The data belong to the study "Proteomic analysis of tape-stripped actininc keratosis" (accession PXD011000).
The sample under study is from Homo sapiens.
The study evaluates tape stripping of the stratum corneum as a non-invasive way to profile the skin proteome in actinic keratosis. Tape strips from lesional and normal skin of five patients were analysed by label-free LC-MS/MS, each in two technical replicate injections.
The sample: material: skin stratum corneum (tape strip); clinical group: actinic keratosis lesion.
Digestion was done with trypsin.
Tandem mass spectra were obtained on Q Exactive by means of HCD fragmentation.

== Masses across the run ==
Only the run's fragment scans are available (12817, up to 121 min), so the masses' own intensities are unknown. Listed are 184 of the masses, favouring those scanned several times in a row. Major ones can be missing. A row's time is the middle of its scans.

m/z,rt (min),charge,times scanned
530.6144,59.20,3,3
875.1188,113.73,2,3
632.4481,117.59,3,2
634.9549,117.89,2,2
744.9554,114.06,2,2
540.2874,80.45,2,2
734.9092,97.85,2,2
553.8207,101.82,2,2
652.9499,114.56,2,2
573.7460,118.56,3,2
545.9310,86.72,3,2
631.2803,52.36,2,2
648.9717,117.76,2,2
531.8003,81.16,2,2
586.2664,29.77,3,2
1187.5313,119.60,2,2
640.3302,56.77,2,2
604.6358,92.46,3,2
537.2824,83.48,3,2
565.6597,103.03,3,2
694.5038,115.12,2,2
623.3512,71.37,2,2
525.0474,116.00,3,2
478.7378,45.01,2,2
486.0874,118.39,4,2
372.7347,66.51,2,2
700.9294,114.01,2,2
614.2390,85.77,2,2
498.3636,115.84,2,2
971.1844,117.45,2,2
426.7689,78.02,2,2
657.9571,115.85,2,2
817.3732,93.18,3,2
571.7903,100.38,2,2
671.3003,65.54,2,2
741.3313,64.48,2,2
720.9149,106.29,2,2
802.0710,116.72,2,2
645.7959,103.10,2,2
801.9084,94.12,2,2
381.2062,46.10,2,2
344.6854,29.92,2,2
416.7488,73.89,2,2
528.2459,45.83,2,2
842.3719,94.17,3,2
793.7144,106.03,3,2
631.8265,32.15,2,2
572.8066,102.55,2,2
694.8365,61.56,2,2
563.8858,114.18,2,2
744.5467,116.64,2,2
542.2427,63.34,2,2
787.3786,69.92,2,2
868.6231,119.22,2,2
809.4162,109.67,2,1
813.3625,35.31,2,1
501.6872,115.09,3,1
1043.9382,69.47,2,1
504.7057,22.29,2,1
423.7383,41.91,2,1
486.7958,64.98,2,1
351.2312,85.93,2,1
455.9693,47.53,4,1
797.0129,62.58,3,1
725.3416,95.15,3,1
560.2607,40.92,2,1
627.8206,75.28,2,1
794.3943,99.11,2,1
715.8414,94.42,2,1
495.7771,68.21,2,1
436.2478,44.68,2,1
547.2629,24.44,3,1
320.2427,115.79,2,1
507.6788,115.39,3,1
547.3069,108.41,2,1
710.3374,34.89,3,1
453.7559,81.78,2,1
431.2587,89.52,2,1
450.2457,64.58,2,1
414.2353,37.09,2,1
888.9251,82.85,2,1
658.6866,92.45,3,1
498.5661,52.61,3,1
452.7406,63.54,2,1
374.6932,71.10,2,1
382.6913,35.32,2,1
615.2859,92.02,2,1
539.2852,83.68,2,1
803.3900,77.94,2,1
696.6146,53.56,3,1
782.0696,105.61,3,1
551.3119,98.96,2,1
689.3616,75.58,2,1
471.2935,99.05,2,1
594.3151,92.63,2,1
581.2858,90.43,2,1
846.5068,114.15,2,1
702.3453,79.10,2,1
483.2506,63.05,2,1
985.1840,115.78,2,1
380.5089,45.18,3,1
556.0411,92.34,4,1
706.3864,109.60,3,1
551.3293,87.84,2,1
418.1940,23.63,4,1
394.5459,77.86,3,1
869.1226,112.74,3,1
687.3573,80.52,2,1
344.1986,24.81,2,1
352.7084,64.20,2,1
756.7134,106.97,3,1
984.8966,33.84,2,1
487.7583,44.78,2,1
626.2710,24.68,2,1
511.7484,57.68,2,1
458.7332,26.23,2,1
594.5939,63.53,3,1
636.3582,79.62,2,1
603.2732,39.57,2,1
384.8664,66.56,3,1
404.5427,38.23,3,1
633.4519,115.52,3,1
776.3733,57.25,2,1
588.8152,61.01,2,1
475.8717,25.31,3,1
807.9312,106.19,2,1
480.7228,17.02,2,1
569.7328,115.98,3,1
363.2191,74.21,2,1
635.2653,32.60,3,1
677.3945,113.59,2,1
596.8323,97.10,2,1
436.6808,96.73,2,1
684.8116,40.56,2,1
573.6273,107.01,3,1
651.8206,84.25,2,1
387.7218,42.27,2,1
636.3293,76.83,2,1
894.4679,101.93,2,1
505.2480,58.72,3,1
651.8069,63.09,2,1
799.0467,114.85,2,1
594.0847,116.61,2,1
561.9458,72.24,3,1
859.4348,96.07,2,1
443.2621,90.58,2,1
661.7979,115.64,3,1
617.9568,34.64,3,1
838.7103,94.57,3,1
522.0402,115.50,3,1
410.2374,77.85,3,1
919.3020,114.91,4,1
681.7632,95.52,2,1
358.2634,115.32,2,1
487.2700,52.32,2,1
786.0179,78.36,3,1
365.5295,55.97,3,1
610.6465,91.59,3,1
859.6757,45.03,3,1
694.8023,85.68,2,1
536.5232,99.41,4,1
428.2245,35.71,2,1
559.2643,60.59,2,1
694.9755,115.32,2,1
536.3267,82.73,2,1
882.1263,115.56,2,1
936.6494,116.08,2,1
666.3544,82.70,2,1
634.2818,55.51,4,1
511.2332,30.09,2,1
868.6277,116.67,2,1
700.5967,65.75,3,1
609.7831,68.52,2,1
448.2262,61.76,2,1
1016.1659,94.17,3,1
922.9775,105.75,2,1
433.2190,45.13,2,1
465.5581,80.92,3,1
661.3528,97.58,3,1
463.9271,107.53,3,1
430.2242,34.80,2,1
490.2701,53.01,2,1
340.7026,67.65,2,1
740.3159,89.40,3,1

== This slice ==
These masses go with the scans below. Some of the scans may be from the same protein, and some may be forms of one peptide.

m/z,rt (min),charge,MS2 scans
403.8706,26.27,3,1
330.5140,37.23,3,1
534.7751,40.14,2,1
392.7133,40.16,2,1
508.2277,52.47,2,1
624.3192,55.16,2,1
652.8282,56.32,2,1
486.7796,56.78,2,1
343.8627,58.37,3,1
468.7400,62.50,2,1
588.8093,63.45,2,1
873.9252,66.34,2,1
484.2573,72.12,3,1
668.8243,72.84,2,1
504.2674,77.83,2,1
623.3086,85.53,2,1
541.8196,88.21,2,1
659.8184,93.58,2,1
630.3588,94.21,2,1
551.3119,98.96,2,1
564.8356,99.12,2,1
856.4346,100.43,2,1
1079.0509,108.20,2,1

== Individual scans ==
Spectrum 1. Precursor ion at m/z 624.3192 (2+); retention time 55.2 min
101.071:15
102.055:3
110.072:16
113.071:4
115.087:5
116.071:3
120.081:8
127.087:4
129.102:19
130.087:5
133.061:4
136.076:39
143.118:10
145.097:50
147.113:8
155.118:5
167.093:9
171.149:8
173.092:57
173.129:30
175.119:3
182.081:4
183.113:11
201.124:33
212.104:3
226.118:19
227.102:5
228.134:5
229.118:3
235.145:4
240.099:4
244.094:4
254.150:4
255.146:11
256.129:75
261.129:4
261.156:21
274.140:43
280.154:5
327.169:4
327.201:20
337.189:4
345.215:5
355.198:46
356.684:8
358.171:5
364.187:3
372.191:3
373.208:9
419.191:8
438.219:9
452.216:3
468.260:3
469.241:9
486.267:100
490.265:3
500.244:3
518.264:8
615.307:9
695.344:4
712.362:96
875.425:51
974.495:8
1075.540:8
Annotated peaks: 147.11 y1, 261.16 y2, 486.27 y4, 615.31 y5, 712.36 y6, 356.68 y6(2+), 875.43 y7, 438.22 y7(2+), 974.50 y8, 1075.54 y9, 173.09 b2, 274.14 b3, 373.21 b4, 129.10 y1-18, 130.09 y1-17, 372.19 y3-17, 468.26 y4-18, 469.24 y4-17, 256.13 b3-18, 355.20 b4-18, 518.26 b5-18, 145.10 a2, 345.22 a4, 173.13 internal TV-28, 183.11 internal TV-18, 201.12 internal TV, 226.12 internal PQ, 227.10 internal PE, 364.19 internal TVY, 452.22 internal PEPQ, 101.07 Q immonium, 102.06 E immonium, 136.08 Y immonium
Best hit: TATVYPEPQNK (prob. 99%)

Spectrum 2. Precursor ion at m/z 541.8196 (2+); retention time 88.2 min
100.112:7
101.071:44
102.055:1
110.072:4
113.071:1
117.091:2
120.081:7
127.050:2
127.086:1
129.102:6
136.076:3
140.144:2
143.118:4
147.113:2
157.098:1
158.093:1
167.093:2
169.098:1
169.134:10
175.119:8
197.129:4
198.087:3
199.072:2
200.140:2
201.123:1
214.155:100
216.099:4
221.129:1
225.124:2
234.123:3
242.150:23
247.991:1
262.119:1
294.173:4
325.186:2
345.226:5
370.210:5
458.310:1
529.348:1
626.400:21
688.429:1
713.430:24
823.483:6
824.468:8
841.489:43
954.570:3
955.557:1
Annotated peaks: 175.12 y1, 345.23 y3, 458.31 y4, 529.35 y5, 626.40 y6, 713.43 y7, 841.49 y8, 954.57 y9, 242.15 b2, 370.21 b3, 158.09 y1-17, 823.48 y8-18, 824.47 y8-17, 101.07 a1, 214.16 a2, 169.10 internal PA, 198.09 internal QS-18, 216.10 internal QS
Best hit: [Carbamidomethyl]-ALQSPALGLR (prob. 75%)

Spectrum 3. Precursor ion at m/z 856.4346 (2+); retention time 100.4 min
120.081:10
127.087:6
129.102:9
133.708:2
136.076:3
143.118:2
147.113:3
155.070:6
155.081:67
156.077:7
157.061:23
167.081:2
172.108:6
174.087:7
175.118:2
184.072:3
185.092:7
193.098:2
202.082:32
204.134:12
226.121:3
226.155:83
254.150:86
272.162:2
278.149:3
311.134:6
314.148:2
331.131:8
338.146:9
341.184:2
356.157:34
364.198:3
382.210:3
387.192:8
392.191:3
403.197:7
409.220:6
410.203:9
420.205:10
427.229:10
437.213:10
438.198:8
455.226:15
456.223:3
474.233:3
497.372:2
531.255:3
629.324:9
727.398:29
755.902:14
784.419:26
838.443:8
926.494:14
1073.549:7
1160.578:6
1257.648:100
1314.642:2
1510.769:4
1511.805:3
Annotated peaks: 147.11 y1, 204.13 y2, 420.21 y4, 727.40 y7, 784.42 y8, 926.49 y10, 1257.65 y13, 629.32 y13(2+), 755.90 y16(2+), 202.08 b2, 356.16 b4, 455.23 b5, 129.10 y1-18, 184.07 b2-18, 338.15 b4-18, 437.21 b5-18, 174.09 a2, 427.23 a5, 127.09 internal PG-28, 155.08 internal PG, 167.08 internal SP-18, 185.09 internal SP, 254.15 internal PGV, 341.18 internal SPGV, 403.20 internal PSFA, 474.23 internal PSFAA, 531.26 internal PSFAAG, 120.08 F immonium
Best hit: [Carbamidomethyl]-GSPGVPSFAAGPPISEGK (prob. 50%)

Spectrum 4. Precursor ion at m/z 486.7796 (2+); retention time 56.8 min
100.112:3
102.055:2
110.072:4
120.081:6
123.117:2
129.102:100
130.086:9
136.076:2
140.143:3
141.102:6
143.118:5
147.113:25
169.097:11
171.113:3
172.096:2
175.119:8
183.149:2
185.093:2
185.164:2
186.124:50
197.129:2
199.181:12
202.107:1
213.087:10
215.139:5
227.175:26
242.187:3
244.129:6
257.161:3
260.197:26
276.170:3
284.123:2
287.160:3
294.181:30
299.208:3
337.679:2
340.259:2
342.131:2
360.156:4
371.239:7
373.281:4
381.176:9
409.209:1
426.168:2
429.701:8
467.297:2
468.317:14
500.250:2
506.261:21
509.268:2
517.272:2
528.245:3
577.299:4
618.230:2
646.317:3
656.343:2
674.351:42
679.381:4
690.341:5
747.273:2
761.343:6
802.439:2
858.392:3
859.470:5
Annotated peaks: 147.11 y1, 294.18 y2, 409.21 y3, 506.26 y4, 577.30 y5, 674.35 y6, 337.68 y6(2+), 802.44 y7, 859.47 y8, 171.11 b2, 299.21 b3, 467.30 b5, 679.38 b7, 129.10 y1-18, 130.09 y1-17, 276.17 y2-18, 656.34 y6-18, 143.12 a2, 284.12 internal APD, 360.16 internal PDF, 381.18 internal PAPD, 528.25 internal PAPDF, 120.08 F immonium
Best hit: IGKPAPDFK (prob. 99%)

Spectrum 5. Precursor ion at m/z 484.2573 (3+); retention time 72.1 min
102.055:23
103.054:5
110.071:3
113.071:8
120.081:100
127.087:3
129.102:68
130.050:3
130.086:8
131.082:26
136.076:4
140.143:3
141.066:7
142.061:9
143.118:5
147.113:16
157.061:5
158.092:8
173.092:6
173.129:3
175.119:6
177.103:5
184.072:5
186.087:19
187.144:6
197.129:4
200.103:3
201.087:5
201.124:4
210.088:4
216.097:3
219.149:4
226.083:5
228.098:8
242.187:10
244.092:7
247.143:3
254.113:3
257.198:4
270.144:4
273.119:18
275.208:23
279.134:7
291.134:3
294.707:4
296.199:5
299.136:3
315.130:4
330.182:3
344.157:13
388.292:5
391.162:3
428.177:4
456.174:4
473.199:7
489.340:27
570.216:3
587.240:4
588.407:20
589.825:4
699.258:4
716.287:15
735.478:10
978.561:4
Annotated peaks: 147.11 y1, 275.21 y2, 388.29 y3, 489.34 y4, 588.41 y5, 294.71 y5(2+), 735.48 y6, 978.56 y8, 589.83 y10(2+), 273.12 b2, 344.16 b3, 473.20 b4, 587.24 b5, 716.29 b6, 129.10 y1-18, 130.09 y1-17, 257.20 y2-18, 456.17 b4-17, 570.22 b5-17, 699.26 b6-17, 131.08 a1, 158.09 internal NA-28, 173.09 internal AE-28, 173.13 internal VT-28, 186.09 internal NA, 201.09 internal AE, 201.12 internal VT, 216.10 internal EN-28, 219.15 internal FV-28, 226.08 internal EN-18, 242.19 internal IK, 244.09 internal EN, 247.14 internal FV, 315.13 internal NAE, 391.16 internal NEF, 102.06 E immonium, 120.08 F immonium
Best hit: [Carbamidomethyl]-TNAENEFVTIKK (prob. 75%)

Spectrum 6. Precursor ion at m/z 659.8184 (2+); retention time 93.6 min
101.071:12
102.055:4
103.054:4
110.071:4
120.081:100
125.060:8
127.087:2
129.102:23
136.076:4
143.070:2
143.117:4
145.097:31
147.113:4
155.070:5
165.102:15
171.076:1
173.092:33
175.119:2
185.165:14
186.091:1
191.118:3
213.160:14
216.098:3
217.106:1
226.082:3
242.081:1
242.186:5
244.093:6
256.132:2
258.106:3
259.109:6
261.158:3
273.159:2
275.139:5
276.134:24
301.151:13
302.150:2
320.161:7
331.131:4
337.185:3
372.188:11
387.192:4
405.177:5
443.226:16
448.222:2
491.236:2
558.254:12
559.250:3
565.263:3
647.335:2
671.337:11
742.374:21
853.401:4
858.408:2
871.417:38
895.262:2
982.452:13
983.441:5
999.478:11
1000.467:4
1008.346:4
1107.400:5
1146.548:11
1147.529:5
Annotated peaks: 147.11 y1, 301.15 y3, 372.19 y4, 443.23 y5, 558.25 y6, 671.34 y7, 742.37 y8, 871.42 y9, 999.48 y10, 1146.55 y11, 173.09 b2, 320.16 b3, 448.22 b4, 129.10 y1-18, 853.40 y9-18, 982.45 y10-17, 491.24 y10-18(2+), 565.26 y11-17(2+), 302.15 b3-18, 559.25 b5-18, 858.41 b8-18, 1000.47 b10-18, 145.10 a2, 226.08 internal AGD[Dehydrated], 276.13 internal FQ, 405.18 internal FQE, 101.07 Q immonium, 102.06 E immonium, 120.08 F immonium
Best hit: TAFQEALDAAGD[Dehydrated]K (prob. 90%)

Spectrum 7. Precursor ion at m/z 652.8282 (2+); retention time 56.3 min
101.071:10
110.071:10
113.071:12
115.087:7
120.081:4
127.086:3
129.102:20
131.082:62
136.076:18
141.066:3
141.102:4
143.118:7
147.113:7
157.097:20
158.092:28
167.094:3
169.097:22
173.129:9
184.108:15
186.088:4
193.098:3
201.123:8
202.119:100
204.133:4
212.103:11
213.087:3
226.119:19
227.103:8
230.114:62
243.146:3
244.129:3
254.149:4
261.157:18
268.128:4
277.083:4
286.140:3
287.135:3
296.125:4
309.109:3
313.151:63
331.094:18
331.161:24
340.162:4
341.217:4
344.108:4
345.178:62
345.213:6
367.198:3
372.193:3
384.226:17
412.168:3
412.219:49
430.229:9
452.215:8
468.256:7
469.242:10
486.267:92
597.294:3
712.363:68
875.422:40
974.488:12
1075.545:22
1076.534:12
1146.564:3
Relative to scan 1, the neutral mass is about 57.02 Da heavier. The peaks in common include that scan's y1, y2, y4, y6, y7, y8 and y9. Shifted by that mass: scan 1's b2 to 230.11, b3 to 331.16, b4 to 430.23.
Annotated peaks: 147.11 y1, 261.16 y2, 486.27 y4, 712.36 y6, 875.42 y7, 974.49 y8, 1075.55 y9, 230.11 b2, 331.16 b3, 430.23 b4, 129.10 y1-18, 243.15 y2-18, 244.13 y2-17, 468.26 y4-18, 469.24 y4-17, 597.29 y5-18, 212.10 b2-18, 313.15 b3-18, 412.22 b4-18, 131.08 a1, 202.12 a2, 173.13 internal TV-28, 201.12 internal TV, 226.12 internal PQ, 227.10 internal PE, 340.16 internal PQN, 452.22 internal PEPQ, 101.07 Q immonium, 136.08 Y immonium
Best hit: [Carbamidomethyl]-TATVYPEPQNK (prob. 75%)

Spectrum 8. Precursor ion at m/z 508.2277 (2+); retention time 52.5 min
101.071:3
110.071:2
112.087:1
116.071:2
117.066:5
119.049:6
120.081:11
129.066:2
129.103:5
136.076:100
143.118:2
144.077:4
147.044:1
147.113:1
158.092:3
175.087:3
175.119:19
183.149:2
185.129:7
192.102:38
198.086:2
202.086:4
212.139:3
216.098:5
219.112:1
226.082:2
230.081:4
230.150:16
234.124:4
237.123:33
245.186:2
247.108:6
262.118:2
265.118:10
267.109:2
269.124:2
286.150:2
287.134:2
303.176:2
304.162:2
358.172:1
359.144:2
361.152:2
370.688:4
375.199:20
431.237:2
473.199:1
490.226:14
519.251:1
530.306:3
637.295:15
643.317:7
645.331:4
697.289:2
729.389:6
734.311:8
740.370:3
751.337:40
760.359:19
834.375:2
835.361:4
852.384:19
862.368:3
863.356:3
Annotated peaks: 175.12 y1, 304.16 y2, 375.20 y3, 490.23 y4, 637.30 y5, 751.34 y6, 852.38 y7, 265.12 b2, 158.09 y1-17, 286.15 y2-18, 287.13 y2-17, 358.17 y3-17, 473.20 y4-17, 734.31 y6-17, 834.38 y7-18, 835.36 y7-17, 247.11 b2-18, 361.15 b3-18, 237.12 a2, 198.09 internal TN-18, 216.10 internal TN, 234.12 internal NF-28, 262.12 internal NF, 112.09 R-17 immonium, 120.08 F immonium, 136.08 Y immonium
Best hit: YTNFDAER (prob. 99%)

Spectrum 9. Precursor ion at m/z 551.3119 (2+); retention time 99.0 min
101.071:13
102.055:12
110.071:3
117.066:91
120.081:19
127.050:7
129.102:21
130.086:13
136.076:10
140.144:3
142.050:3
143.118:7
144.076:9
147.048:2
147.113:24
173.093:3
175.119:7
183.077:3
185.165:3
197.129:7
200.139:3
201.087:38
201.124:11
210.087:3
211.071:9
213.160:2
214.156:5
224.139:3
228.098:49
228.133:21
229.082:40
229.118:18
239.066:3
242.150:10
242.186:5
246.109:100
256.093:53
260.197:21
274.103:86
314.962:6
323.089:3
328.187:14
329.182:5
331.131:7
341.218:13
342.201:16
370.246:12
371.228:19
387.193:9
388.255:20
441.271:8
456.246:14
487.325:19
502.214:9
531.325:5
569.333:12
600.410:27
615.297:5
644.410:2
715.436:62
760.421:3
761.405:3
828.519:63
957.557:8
Annotated peaks: 147.11 y1, 260.20 y2, 388.26 y3, 487.33 y4, 600.41 y5, 715.44 y6, 828.52 y7, 957.56 y8, 274.10 b2, 502.21 b4, 615.30 b5, 129.10 y1-18, 130.09 y1-17, 242.19 y2-18, 370.25 y3-18, 371.23 y3-17, 256.09 b2-18, 117.07 a1, 246.11 a2, 185.17 internal LV-28, 200.14 internal VQ-28, 201.12 internal ID-28, 213.16 internal LV, 214.16 internal QI-28, 228.13 internal VQ, 229.12 internal ID, 242.15 internal QI, 328.19 internal DLV, 341.22 internal LVQ, 342.20 internal IDL, 441.27 internal IDLV, 456.25 internal DLVQ, 101.07 Q immonium, 102.06 E immonium
Best hit: [Carbamidomethyl]-SEIDLVQIK (prob. 90%)

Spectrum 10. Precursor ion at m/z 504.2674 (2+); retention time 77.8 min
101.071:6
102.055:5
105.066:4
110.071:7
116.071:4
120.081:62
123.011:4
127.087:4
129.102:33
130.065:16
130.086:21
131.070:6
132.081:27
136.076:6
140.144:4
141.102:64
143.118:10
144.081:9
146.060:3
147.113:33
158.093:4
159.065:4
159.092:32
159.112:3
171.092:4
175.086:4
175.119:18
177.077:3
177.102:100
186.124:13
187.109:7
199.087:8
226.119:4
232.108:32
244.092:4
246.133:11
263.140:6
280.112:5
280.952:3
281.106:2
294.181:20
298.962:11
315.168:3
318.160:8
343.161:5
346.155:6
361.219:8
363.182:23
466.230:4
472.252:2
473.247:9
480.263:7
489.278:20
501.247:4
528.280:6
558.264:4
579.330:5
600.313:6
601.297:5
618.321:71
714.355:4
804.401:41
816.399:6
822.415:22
Annotated peaks: 147.11 y1, 294.18 y2, 480.26 y3, 579.33 y4, 822.42 y7, 186.12 b1, 528.28 b5, 714.36 b6, 129.10 y1-18, 130.09 y1-17, 804.40 y7-18, 226.12 b2-17, 244.09 internal GAD, 343.16 internal GADV, 120.08 F immonium, 159.09 W immonium
Best hit: [Carbamidomethyl]-KGADVWFK (prob. 55%); alternatively K[Carbamidomethyl]GADVWFK (prob. 15%)
The site of the modification is ambiguous.

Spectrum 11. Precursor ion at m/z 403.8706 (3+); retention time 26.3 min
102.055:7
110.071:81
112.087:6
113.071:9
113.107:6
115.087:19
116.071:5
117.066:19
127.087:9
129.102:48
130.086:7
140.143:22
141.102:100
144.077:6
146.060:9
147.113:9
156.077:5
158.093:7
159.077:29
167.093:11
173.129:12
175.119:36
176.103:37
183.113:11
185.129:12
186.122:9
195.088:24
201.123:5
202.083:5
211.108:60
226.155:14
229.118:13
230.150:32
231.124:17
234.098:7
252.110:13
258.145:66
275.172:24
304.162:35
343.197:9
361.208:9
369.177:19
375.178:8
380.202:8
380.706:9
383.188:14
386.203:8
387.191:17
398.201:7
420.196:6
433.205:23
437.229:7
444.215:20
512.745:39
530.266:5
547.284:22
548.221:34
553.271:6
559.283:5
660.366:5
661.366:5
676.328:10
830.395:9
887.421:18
Annotated peaks: 175.12 y1, 304.16 y2, 433.21 y3, 548.22 y4, 676.33 y5, 387.19 y6(2+), 830.40 y7, 887.42 y8, 444.22 y8(2+), 512.75 y9(2+), 186.12 b1, 380.20 b3, 437.23 b4, 158.09 y1-17, 420.20 b4-17, 398.20 precursor-17(3+), 252.11 internal HGG, 102.06 E immonium, 110.07 H immonium, 112.09 R-17 immonium
Best hit: [Carbamidomethyl]-KHGGPKDEER (prob. 65%); alternatively KH[Carbamidomethyl]GGPKDEER (prob. 5%)
The site of the modification is ambiguous.

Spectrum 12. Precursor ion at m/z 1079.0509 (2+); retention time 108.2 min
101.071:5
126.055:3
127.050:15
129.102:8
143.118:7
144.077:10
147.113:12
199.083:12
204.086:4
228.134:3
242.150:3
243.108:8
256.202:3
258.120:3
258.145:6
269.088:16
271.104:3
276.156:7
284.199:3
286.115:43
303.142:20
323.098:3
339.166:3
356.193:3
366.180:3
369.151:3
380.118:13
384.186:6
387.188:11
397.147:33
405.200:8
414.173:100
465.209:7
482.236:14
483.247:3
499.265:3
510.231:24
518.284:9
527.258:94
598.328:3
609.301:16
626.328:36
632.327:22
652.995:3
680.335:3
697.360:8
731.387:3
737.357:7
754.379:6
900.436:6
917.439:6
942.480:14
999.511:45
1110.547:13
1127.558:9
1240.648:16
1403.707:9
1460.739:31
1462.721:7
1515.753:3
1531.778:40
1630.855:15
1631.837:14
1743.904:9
Annotated peaks: 147.11 y1, 276.16 y2, 405.20 y3, 518.28 y4, 632.33 y5, 731.39 y6, 942.48 y8, 999.51 y9, 1127.56 y10, 1240.65 y11, 1403.71 y12, 1460.74 y13, 1531.78 y14, 1630.86 y15, 1743.90 y16, 286.12 b2, 414.17 b3, 527.26 b4, 626.33 b5, 697.36 b6, 754.38 b7, 917.44 b8, 129.10 y1-18, 258.15 y2-18, 387.19 y3-18, 1110.55 y10-17, 269.09 b2-17, 397.15 b3-17, 510.23 b4-17, 609.30 b5-17, 680.34 b6-17, 737.36 b7-17, 900.44 b8-17, 144.08 a1, 258.12 a2, 499.27 a4, 598.33 a5, 228.13 internal NL, 242.15 internal QL, 243.11 internal NQ, 284.20 internal LVA, 356.19 internal NQL, 101.07 Q immonium
Best hit: [Carbamidomethyl]-NNQLVAGYLQGPNVNLEEK (prob. 25%)

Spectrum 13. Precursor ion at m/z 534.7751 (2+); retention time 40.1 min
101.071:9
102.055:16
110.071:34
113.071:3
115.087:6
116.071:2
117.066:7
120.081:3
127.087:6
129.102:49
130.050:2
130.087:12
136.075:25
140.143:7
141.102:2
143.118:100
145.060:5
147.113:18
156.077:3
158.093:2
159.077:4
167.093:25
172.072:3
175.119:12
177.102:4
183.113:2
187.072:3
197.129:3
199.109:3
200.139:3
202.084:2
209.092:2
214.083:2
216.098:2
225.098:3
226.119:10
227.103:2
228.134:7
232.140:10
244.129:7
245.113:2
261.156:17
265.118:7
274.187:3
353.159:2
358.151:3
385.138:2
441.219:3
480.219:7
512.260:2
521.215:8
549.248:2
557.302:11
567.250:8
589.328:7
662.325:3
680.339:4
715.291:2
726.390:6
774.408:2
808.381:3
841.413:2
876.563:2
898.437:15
Annotated peaks: 147.11 y1, 261.16 y2, 589.33 y5, 726.39 y6, 841.41 y7, 898.44 y8, 228.13 b2, 480.22 b4, 567.25 b5, 680.34 b6, 129.10 y1-18, 130.09 y1-17, 244.13 y2-17, 549.25 b5-18, 662.33 b6-18, 143.12 a1, 200.14 a2, 225.10 internal HS, 101.07 Q immonium, 110.07 H immonium
Best hit: [Carbamidomethyl]-LGDHSLQNK (prob. 90%)

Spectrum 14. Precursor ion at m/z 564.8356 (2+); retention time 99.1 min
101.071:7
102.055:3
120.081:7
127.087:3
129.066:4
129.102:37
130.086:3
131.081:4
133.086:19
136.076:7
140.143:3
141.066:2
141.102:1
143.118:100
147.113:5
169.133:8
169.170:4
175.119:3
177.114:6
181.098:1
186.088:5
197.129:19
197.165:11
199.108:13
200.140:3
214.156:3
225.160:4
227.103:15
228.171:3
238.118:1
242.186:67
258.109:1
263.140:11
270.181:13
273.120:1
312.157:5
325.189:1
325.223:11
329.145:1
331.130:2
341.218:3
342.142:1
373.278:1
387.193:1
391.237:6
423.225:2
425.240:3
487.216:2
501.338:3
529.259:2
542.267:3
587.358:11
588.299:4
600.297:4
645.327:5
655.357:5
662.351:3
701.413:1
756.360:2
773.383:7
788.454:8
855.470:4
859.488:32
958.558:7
Annotated peaks: 147.11 y1, 373.28 y3, 501.34 y4, 701.41 y6, 788.45 y7, 859.49 y8, 958.56 y9, 270.18 b2, 341.22 b3, 129.10 y1-18, 130.09 y1-17, 143.12 a1, 242.19 a2, 258.11 internal EQ, 329.15 internal AEQ, 101.07 Q immonium, 102.06 E immonium
Best hit: [Carbamidomethyl]-LVASAEQLLK (prob. 90%)

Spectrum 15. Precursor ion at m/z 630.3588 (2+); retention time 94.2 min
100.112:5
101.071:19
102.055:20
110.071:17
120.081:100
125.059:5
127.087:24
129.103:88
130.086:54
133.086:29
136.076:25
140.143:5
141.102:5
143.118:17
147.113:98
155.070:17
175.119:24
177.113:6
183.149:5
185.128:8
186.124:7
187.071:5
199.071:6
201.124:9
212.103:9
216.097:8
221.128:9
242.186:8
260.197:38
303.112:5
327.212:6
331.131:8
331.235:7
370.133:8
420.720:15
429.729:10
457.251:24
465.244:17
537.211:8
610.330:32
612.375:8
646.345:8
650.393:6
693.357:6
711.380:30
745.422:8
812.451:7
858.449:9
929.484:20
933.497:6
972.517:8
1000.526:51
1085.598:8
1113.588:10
Annotated peaks: 147.11 y1, 260.20 y2, 331.24 y3, 650.39 y6, 933.50 y9, 327.21 b2, 610.33 b5, 711.38 b6, 858.45 b7, 429.73 b7(2+), 929.48 b8, 465.24 b8(2+), 1000.53 b9, 129.10 y1-18, 130.09 y1-17, 242.19 y2-18, 693.36 b6-18, 420.72 b7-18(2+), 185.13 internal AL, 187.07 internal AD, 120.08 F immonium
Best hit: [Carbamidomethyl]-RIPADTFAALK (prob. 65%)

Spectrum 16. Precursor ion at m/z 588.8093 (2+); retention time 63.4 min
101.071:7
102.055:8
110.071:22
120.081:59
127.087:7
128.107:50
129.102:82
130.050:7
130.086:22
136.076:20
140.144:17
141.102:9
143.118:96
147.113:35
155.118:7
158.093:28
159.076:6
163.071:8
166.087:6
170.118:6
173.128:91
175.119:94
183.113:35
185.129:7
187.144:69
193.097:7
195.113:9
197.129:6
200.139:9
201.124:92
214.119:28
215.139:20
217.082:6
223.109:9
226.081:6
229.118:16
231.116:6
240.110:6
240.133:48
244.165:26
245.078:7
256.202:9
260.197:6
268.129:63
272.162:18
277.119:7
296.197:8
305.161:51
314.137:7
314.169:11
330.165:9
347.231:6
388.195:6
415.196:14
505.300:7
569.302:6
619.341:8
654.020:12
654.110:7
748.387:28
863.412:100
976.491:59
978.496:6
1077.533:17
Annotated peaks: 147.11 y1, 260.20 y2, 347.23 y3, 505.30 y5, 619.34 y6, 748.39 y7, 863.41 y8, 976.49 y9, 1077.53 y10, 201.12 b2, 129.10 y1-18, 130.09 y1-17, 183.11 b2-18, 296.20 b3-18, 173.13 a2, 330.17 internal TID, 102.06 E immonium
Best hit: VTIDENTGSIK (prob. 99%)

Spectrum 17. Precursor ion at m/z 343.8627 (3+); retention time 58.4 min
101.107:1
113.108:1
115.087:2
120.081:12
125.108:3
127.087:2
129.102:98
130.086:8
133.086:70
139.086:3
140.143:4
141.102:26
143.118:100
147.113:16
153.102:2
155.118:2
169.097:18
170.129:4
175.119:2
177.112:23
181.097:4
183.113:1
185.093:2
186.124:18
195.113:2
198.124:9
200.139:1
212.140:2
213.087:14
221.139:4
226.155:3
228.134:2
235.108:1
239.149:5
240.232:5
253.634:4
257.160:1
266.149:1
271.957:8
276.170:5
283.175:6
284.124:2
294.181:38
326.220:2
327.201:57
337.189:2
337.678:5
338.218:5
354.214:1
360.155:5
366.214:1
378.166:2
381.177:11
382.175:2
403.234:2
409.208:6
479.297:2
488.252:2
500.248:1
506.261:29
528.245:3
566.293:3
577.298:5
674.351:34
Against scan 4, the neutral mass is about 57.02 Da heavier. The peaks in common include scan 4's y1, y2, y3, y4, y5, y6 and y6(2+). Moved by the same mass: scan 4's b2 to 228.13.
Annotated peaks: 147.11 y1, 294.18 y2, 409.21 y3, 506.26 y4, 253.63 y4(2+), 577.30 y5, 674.35 y6, 337.68 y6(2+), 228.13 b2, 129.10 y1-18, 130.09 y1-17, 276.17 y2-18, 488.25 y4-18, 338.22 b3-18, 143.12 a1, 200.14 a2, 266.15 internal PAP, 283.18 internal GKP, 284.12 internal APD, 354.21 internal GKPA, 360.16 internal PDF, 381.18 internal PAPD, 528.25 internal PAPDF, 101.11 K immonium, 120.08 F immonium
Best hit: [Carbamidomethyl]-IGKPAPDFK (prob. 70%)

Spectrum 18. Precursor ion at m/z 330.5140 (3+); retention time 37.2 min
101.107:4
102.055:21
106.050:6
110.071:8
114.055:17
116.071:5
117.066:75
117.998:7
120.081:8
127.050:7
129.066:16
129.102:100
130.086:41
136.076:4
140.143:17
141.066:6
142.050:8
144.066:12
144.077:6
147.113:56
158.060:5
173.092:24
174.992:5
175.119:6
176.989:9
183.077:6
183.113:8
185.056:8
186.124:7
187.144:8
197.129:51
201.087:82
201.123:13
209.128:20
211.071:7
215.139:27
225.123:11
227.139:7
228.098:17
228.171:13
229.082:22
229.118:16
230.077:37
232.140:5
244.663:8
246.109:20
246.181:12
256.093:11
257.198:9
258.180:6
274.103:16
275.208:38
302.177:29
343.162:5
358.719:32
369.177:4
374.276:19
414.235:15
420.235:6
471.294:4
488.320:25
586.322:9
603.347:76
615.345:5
Annotated peaks: 147.11 y1, 275.21 y2, 374.28 y3, 488.32 y4, 244.66 y4(2+), 603.35 y5, 302.18 y5(2+), 358.72 y6(2+), 274.10 b2, 129.10 y1-18, 130.09 y1-17, 257.20 y2-18, 258.18 y2-17, 471.29 y4-17, 586.32 y5-17, 414.24 y7-18(2+), 256.09 b2-18, 369.18 b3-18, 117.07 a1, 246.11 a2, 201.12 internal ID-28, 228.17 internal VK, 229.12 internal ID, 230.08 internal DN, 343.16 internal IDN, 101.11 K immonium, 102.06 E immonium
Best hit: [Carbamidomethyl]-SEIDNVKK (prob. 65%); alternatively SE[Carbamidomethyl]IDNVKK (prob. 5%)
The site of the modification is ambiguous.

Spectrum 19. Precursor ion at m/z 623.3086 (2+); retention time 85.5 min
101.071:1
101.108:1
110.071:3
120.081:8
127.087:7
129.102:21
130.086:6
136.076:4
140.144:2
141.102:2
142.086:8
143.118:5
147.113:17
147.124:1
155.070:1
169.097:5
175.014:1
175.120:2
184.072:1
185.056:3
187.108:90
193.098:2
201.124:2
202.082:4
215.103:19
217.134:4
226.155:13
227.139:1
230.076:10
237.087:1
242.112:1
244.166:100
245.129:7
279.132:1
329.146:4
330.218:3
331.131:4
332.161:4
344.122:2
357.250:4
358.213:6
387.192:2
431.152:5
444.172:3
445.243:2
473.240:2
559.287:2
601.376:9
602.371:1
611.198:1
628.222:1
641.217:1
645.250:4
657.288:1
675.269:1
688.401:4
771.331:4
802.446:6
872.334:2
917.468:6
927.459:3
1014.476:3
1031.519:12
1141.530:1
Annotated peaks: 147.11 y1, 244.17 y2, 357.25 y3, 601.38 y5, 688.40 y6, 802.45 y7, 917.47 y8, 1031.52 y9, 215.10 b2, 329.15 b3, 444.17 b4, 645.25 b6, 129.10 y1-18, 130.09 y1-17, 226.16 y2-18, 227.14 y2-17, 628.22 b6-17, 872.33 b8-17, 187.11 a2, 184.07 internal NS-18, 202.08 internal NS, 217.13 internal PF-28, 230.08 internal ND, 245.13 internal PF, 332.16 internal SPF, 344.12 internal NDN, 358.21 internal PFI, 431.15 internal NDNS, 445.24 internal SPFI, 101.11 K immonium, 120.08 F immonium
Best hit: DVNDNSPFIPK (prob. 99%)

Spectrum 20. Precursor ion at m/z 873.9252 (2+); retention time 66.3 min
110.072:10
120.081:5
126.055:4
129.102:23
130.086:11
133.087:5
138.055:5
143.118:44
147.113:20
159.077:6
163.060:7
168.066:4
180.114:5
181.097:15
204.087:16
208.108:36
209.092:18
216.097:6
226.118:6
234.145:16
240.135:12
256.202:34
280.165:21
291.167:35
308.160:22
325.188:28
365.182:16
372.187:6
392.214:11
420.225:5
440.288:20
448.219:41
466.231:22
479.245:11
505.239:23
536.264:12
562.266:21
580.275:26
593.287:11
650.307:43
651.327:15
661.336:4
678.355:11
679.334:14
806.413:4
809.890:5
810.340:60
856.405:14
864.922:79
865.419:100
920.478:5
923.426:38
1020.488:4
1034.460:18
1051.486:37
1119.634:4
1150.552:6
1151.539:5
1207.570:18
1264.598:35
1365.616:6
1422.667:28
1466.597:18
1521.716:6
Annotated peaks: 147.11 y1, 234.15 y2, 291.17 y3, 392.21 y4, 479.25 y5, 536.26 y6, 593.29 y7, 650.31 y8, 810.34 y9, 923.43 y10, 1051.49 y11, 1150.55 y12, 1207.57 y13, 1264.60 y14, 1422.67 y16, 1521.72 y17, 809.89 y18(2+), 226.12 b2, 325.19 b3, 129.10 y1-18, 130.09 y1-17, 1034.46 y11-17, 208.11 b2-18, 209.09 b2-17, 308.16 b3-17, 365.18 b4-17, 466.23 b5-17, 580.28 b7-17, 678.36 b8-18, 679.33 b8-17, 806.41 b9-18, 920.48 b10-17, 864.92 precursor-18(2+), 865.42 precursor-17(2+), 159.08 internal GT, 216.10 internal GTG
Best hit: QPVGTGGVQLC[Carbamidomethyl]GGGSTGSK (prob. 99%)

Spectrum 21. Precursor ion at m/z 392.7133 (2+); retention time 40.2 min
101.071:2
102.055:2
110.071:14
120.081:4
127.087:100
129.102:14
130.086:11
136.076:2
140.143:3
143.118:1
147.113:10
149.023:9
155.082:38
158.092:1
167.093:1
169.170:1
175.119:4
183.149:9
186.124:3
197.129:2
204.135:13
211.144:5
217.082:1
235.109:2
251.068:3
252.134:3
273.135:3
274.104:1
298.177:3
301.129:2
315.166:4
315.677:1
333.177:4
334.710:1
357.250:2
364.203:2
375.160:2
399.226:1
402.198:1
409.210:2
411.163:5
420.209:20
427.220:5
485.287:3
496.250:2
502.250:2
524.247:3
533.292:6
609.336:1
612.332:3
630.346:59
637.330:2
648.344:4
Annotated peaks: 147.11 y1, 204.14 y2, 333.18 y3, 420.21 y4, 533.29 y5, 630.35 y6, 315.68 y6(2+), 364.20 y7(2+), 155.08 b2, 252.13 b3, 129.10 y1-18, 130.09 y1-17, 186.12 y2-18, 315.17 y3-18, 402.20 y4-18, 612.33 y6-18, 127.09 a2, 183.15 internal PI-28, 211.14 internal PI, 217.08 internal SE, 274.10 internal SEG, 298.18 internal PIS, 427.22 internal PISE, 102.06 E immonium
Best hit: GPPISEGK (prob. 99%)

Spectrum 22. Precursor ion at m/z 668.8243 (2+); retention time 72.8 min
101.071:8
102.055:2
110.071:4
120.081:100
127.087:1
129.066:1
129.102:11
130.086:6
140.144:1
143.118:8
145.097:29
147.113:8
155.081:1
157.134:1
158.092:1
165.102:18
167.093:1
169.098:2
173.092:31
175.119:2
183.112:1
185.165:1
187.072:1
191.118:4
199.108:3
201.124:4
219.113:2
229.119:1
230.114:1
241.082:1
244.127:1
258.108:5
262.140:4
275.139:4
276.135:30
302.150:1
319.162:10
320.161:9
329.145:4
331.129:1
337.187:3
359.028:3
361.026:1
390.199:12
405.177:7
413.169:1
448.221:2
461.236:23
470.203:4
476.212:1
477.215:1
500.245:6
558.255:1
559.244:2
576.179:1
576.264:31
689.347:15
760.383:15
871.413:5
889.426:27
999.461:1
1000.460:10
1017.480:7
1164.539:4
Compared with scan 6, the neutral mass is about 18.01 Da heavier. The peaks in common include that scan's b2, b3, b4 and y1. Shifted by that mass: that scan's y3 to 319.16, y4 to 390.20, y5 to 461.24, y6 to 576.26, y7 to 689.35.
Annotated peaks: 147.11 y1, 262.14 y2, 319.16 y3, 390.20 y4, 461.24 y5, 576.26 y6, 689.35 y7, 760.38 y8, 889.43 y9, 1017.48 y10, 173.09 b2, 320.16 b3, 448.22 b4, 129.10 y1-18, 130.09 y1-17, 244.13 y2-18, 558.26 y6-18, 871.41 y9-18, 500.25 y10-18(2+), 155.08 b2-18, 302.15 b3-18, 145.10 a2, 129.07 internal AG, 187.07 internal DA, 191.12 internal AF-28, 201.12 internal LD-28, 219.11 internal AF, 229.12 internal LD, 230.11 internal QE-28, 258.11 internal QE, 276.14 internal FQ, 329.15 internal QEA, 405.18 internal FQE, 476.21 internal AFQE, 101.07 Q immonium, 102.06 E immonium, 120.08 F immonium
Best hit: TAFQEALDAAGDK (prob. 99%)

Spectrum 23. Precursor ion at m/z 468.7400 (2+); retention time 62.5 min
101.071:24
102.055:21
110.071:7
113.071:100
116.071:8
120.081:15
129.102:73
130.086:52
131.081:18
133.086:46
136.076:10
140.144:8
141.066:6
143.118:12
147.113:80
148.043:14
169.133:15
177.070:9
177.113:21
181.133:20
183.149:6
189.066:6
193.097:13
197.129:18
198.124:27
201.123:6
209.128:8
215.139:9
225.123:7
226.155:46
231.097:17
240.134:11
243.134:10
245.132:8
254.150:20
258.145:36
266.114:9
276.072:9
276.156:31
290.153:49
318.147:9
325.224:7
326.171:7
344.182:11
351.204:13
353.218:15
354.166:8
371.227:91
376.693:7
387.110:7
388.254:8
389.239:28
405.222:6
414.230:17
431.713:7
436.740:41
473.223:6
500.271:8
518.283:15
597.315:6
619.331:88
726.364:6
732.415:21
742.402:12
Annotated peaks: 147.11 y1, 276.16 y2, 389.24 y3, 518.28 y4, 619.33 y5, 732.42 y6, 318.15 b2, 129.10 y1-18, 130.09 y1-17, 258.15 y2-18, 371.23 y3-18, 500.27 y4-18, 254.15 b2-64, 726.36 b6-64, 177.07 a1, 290.15 a2, 436.74 precursor-64(2+), 326.17 internal LTE-18, 344.18 internal LTE, 473.22 internal TELE, 102.06 E immonium
Best hit: [Carbamidomethyl]-M[Oxidation]LTELEK (prob. 90%)

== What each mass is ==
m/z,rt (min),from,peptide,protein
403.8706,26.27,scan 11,[Carbamidomethyl]-KHGGPKDEER (uncertain),"SOD1, if the peptide is right"
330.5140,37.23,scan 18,[Carbamidomethyl]-SEIDNVKK (uncertain),"KRT1 (or a close relative), if the peptide is right"
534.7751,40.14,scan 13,[Carbamidomethyl]-LGDHSLQNK,KLK8
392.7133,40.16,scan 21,GPPISEGK,CDSN
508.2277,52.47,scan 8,YTNFDAER,ANXA2 (or a close relative)
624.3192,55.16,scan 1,TATVYPEPQNK,ME1
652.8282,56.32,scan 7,[Carbamidomethyl]-TATVYPEPQNK (uncertain),"ME1, if the peptide is right"
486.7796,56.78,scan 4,IGKPAPDFK,PRDX2
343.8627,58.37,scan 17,[Carbamidomethyl]-IGKPAPDFK (uncertain),"PRDX2, if the peptide is right"
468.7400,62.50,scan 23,[Carbamidomethyl]-M[Oxidation]LTELEK,S100A8
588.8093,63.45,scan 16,VTIDENTGSIK,DSC2
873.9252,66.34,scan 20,QPVGTGGVQLC[Carbamidomethyl]GGGSTGSK,CDSN
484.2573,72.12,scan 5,[Carbamidomethyl]-TNAENEFVTIKK (uncertain),"KRT1 (or a close relative), if the peptide is right"
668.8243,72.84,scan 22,TAFQEALDAAGDK,TXN
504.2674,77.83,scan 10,[Carbamidomethyl]-KGADVWFK (uncertain),"S100A8, if the peptide is right"
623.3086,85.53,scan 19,DVNDNSPFIPK,DSC2
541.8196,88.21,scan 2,[Carbamidomethyl]-ALQSPALGLR (uncertain),"IQGAP1, if the peptide is right"
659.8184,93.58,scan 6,TAFQEALDAAGD[Dehydrated]K,TXN
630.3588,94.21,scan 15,[Carbamidomethyl]-RIPADTFAALK (uncertain),"IQGAP1, if the peptide is right"
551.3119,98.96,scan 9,[Carbamidomethyl]-SEIDLVQIK,ANXA7
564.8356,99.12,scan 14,[Carbamidomethyl]-LVASAEQLLK,DPP3
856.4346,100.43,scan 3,[Carbamidomethyl]-GSPGVPSFAAGPPISEGK (uncertain),"CDSN, if the peptide is right"
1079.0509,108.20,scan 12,[Carbamidomethyl]-NNQLVAGYLQGPNVNLEEK (only a guess),"IL1RN, if the peptide is right"

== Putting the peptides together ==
- Scans 16 and 19: 2 peptides of Desmocollin-2 (DSC2, Q02487). These scans cover residues 518-528 and 569-579 of its 901 residues.
- Scans 20 and 21: 2 peptides of Corneodesmosin (CDSN, Q15517). These scans cover residues 342-349 and 370-388 of its 529 residues. Scan 3 may belong here too.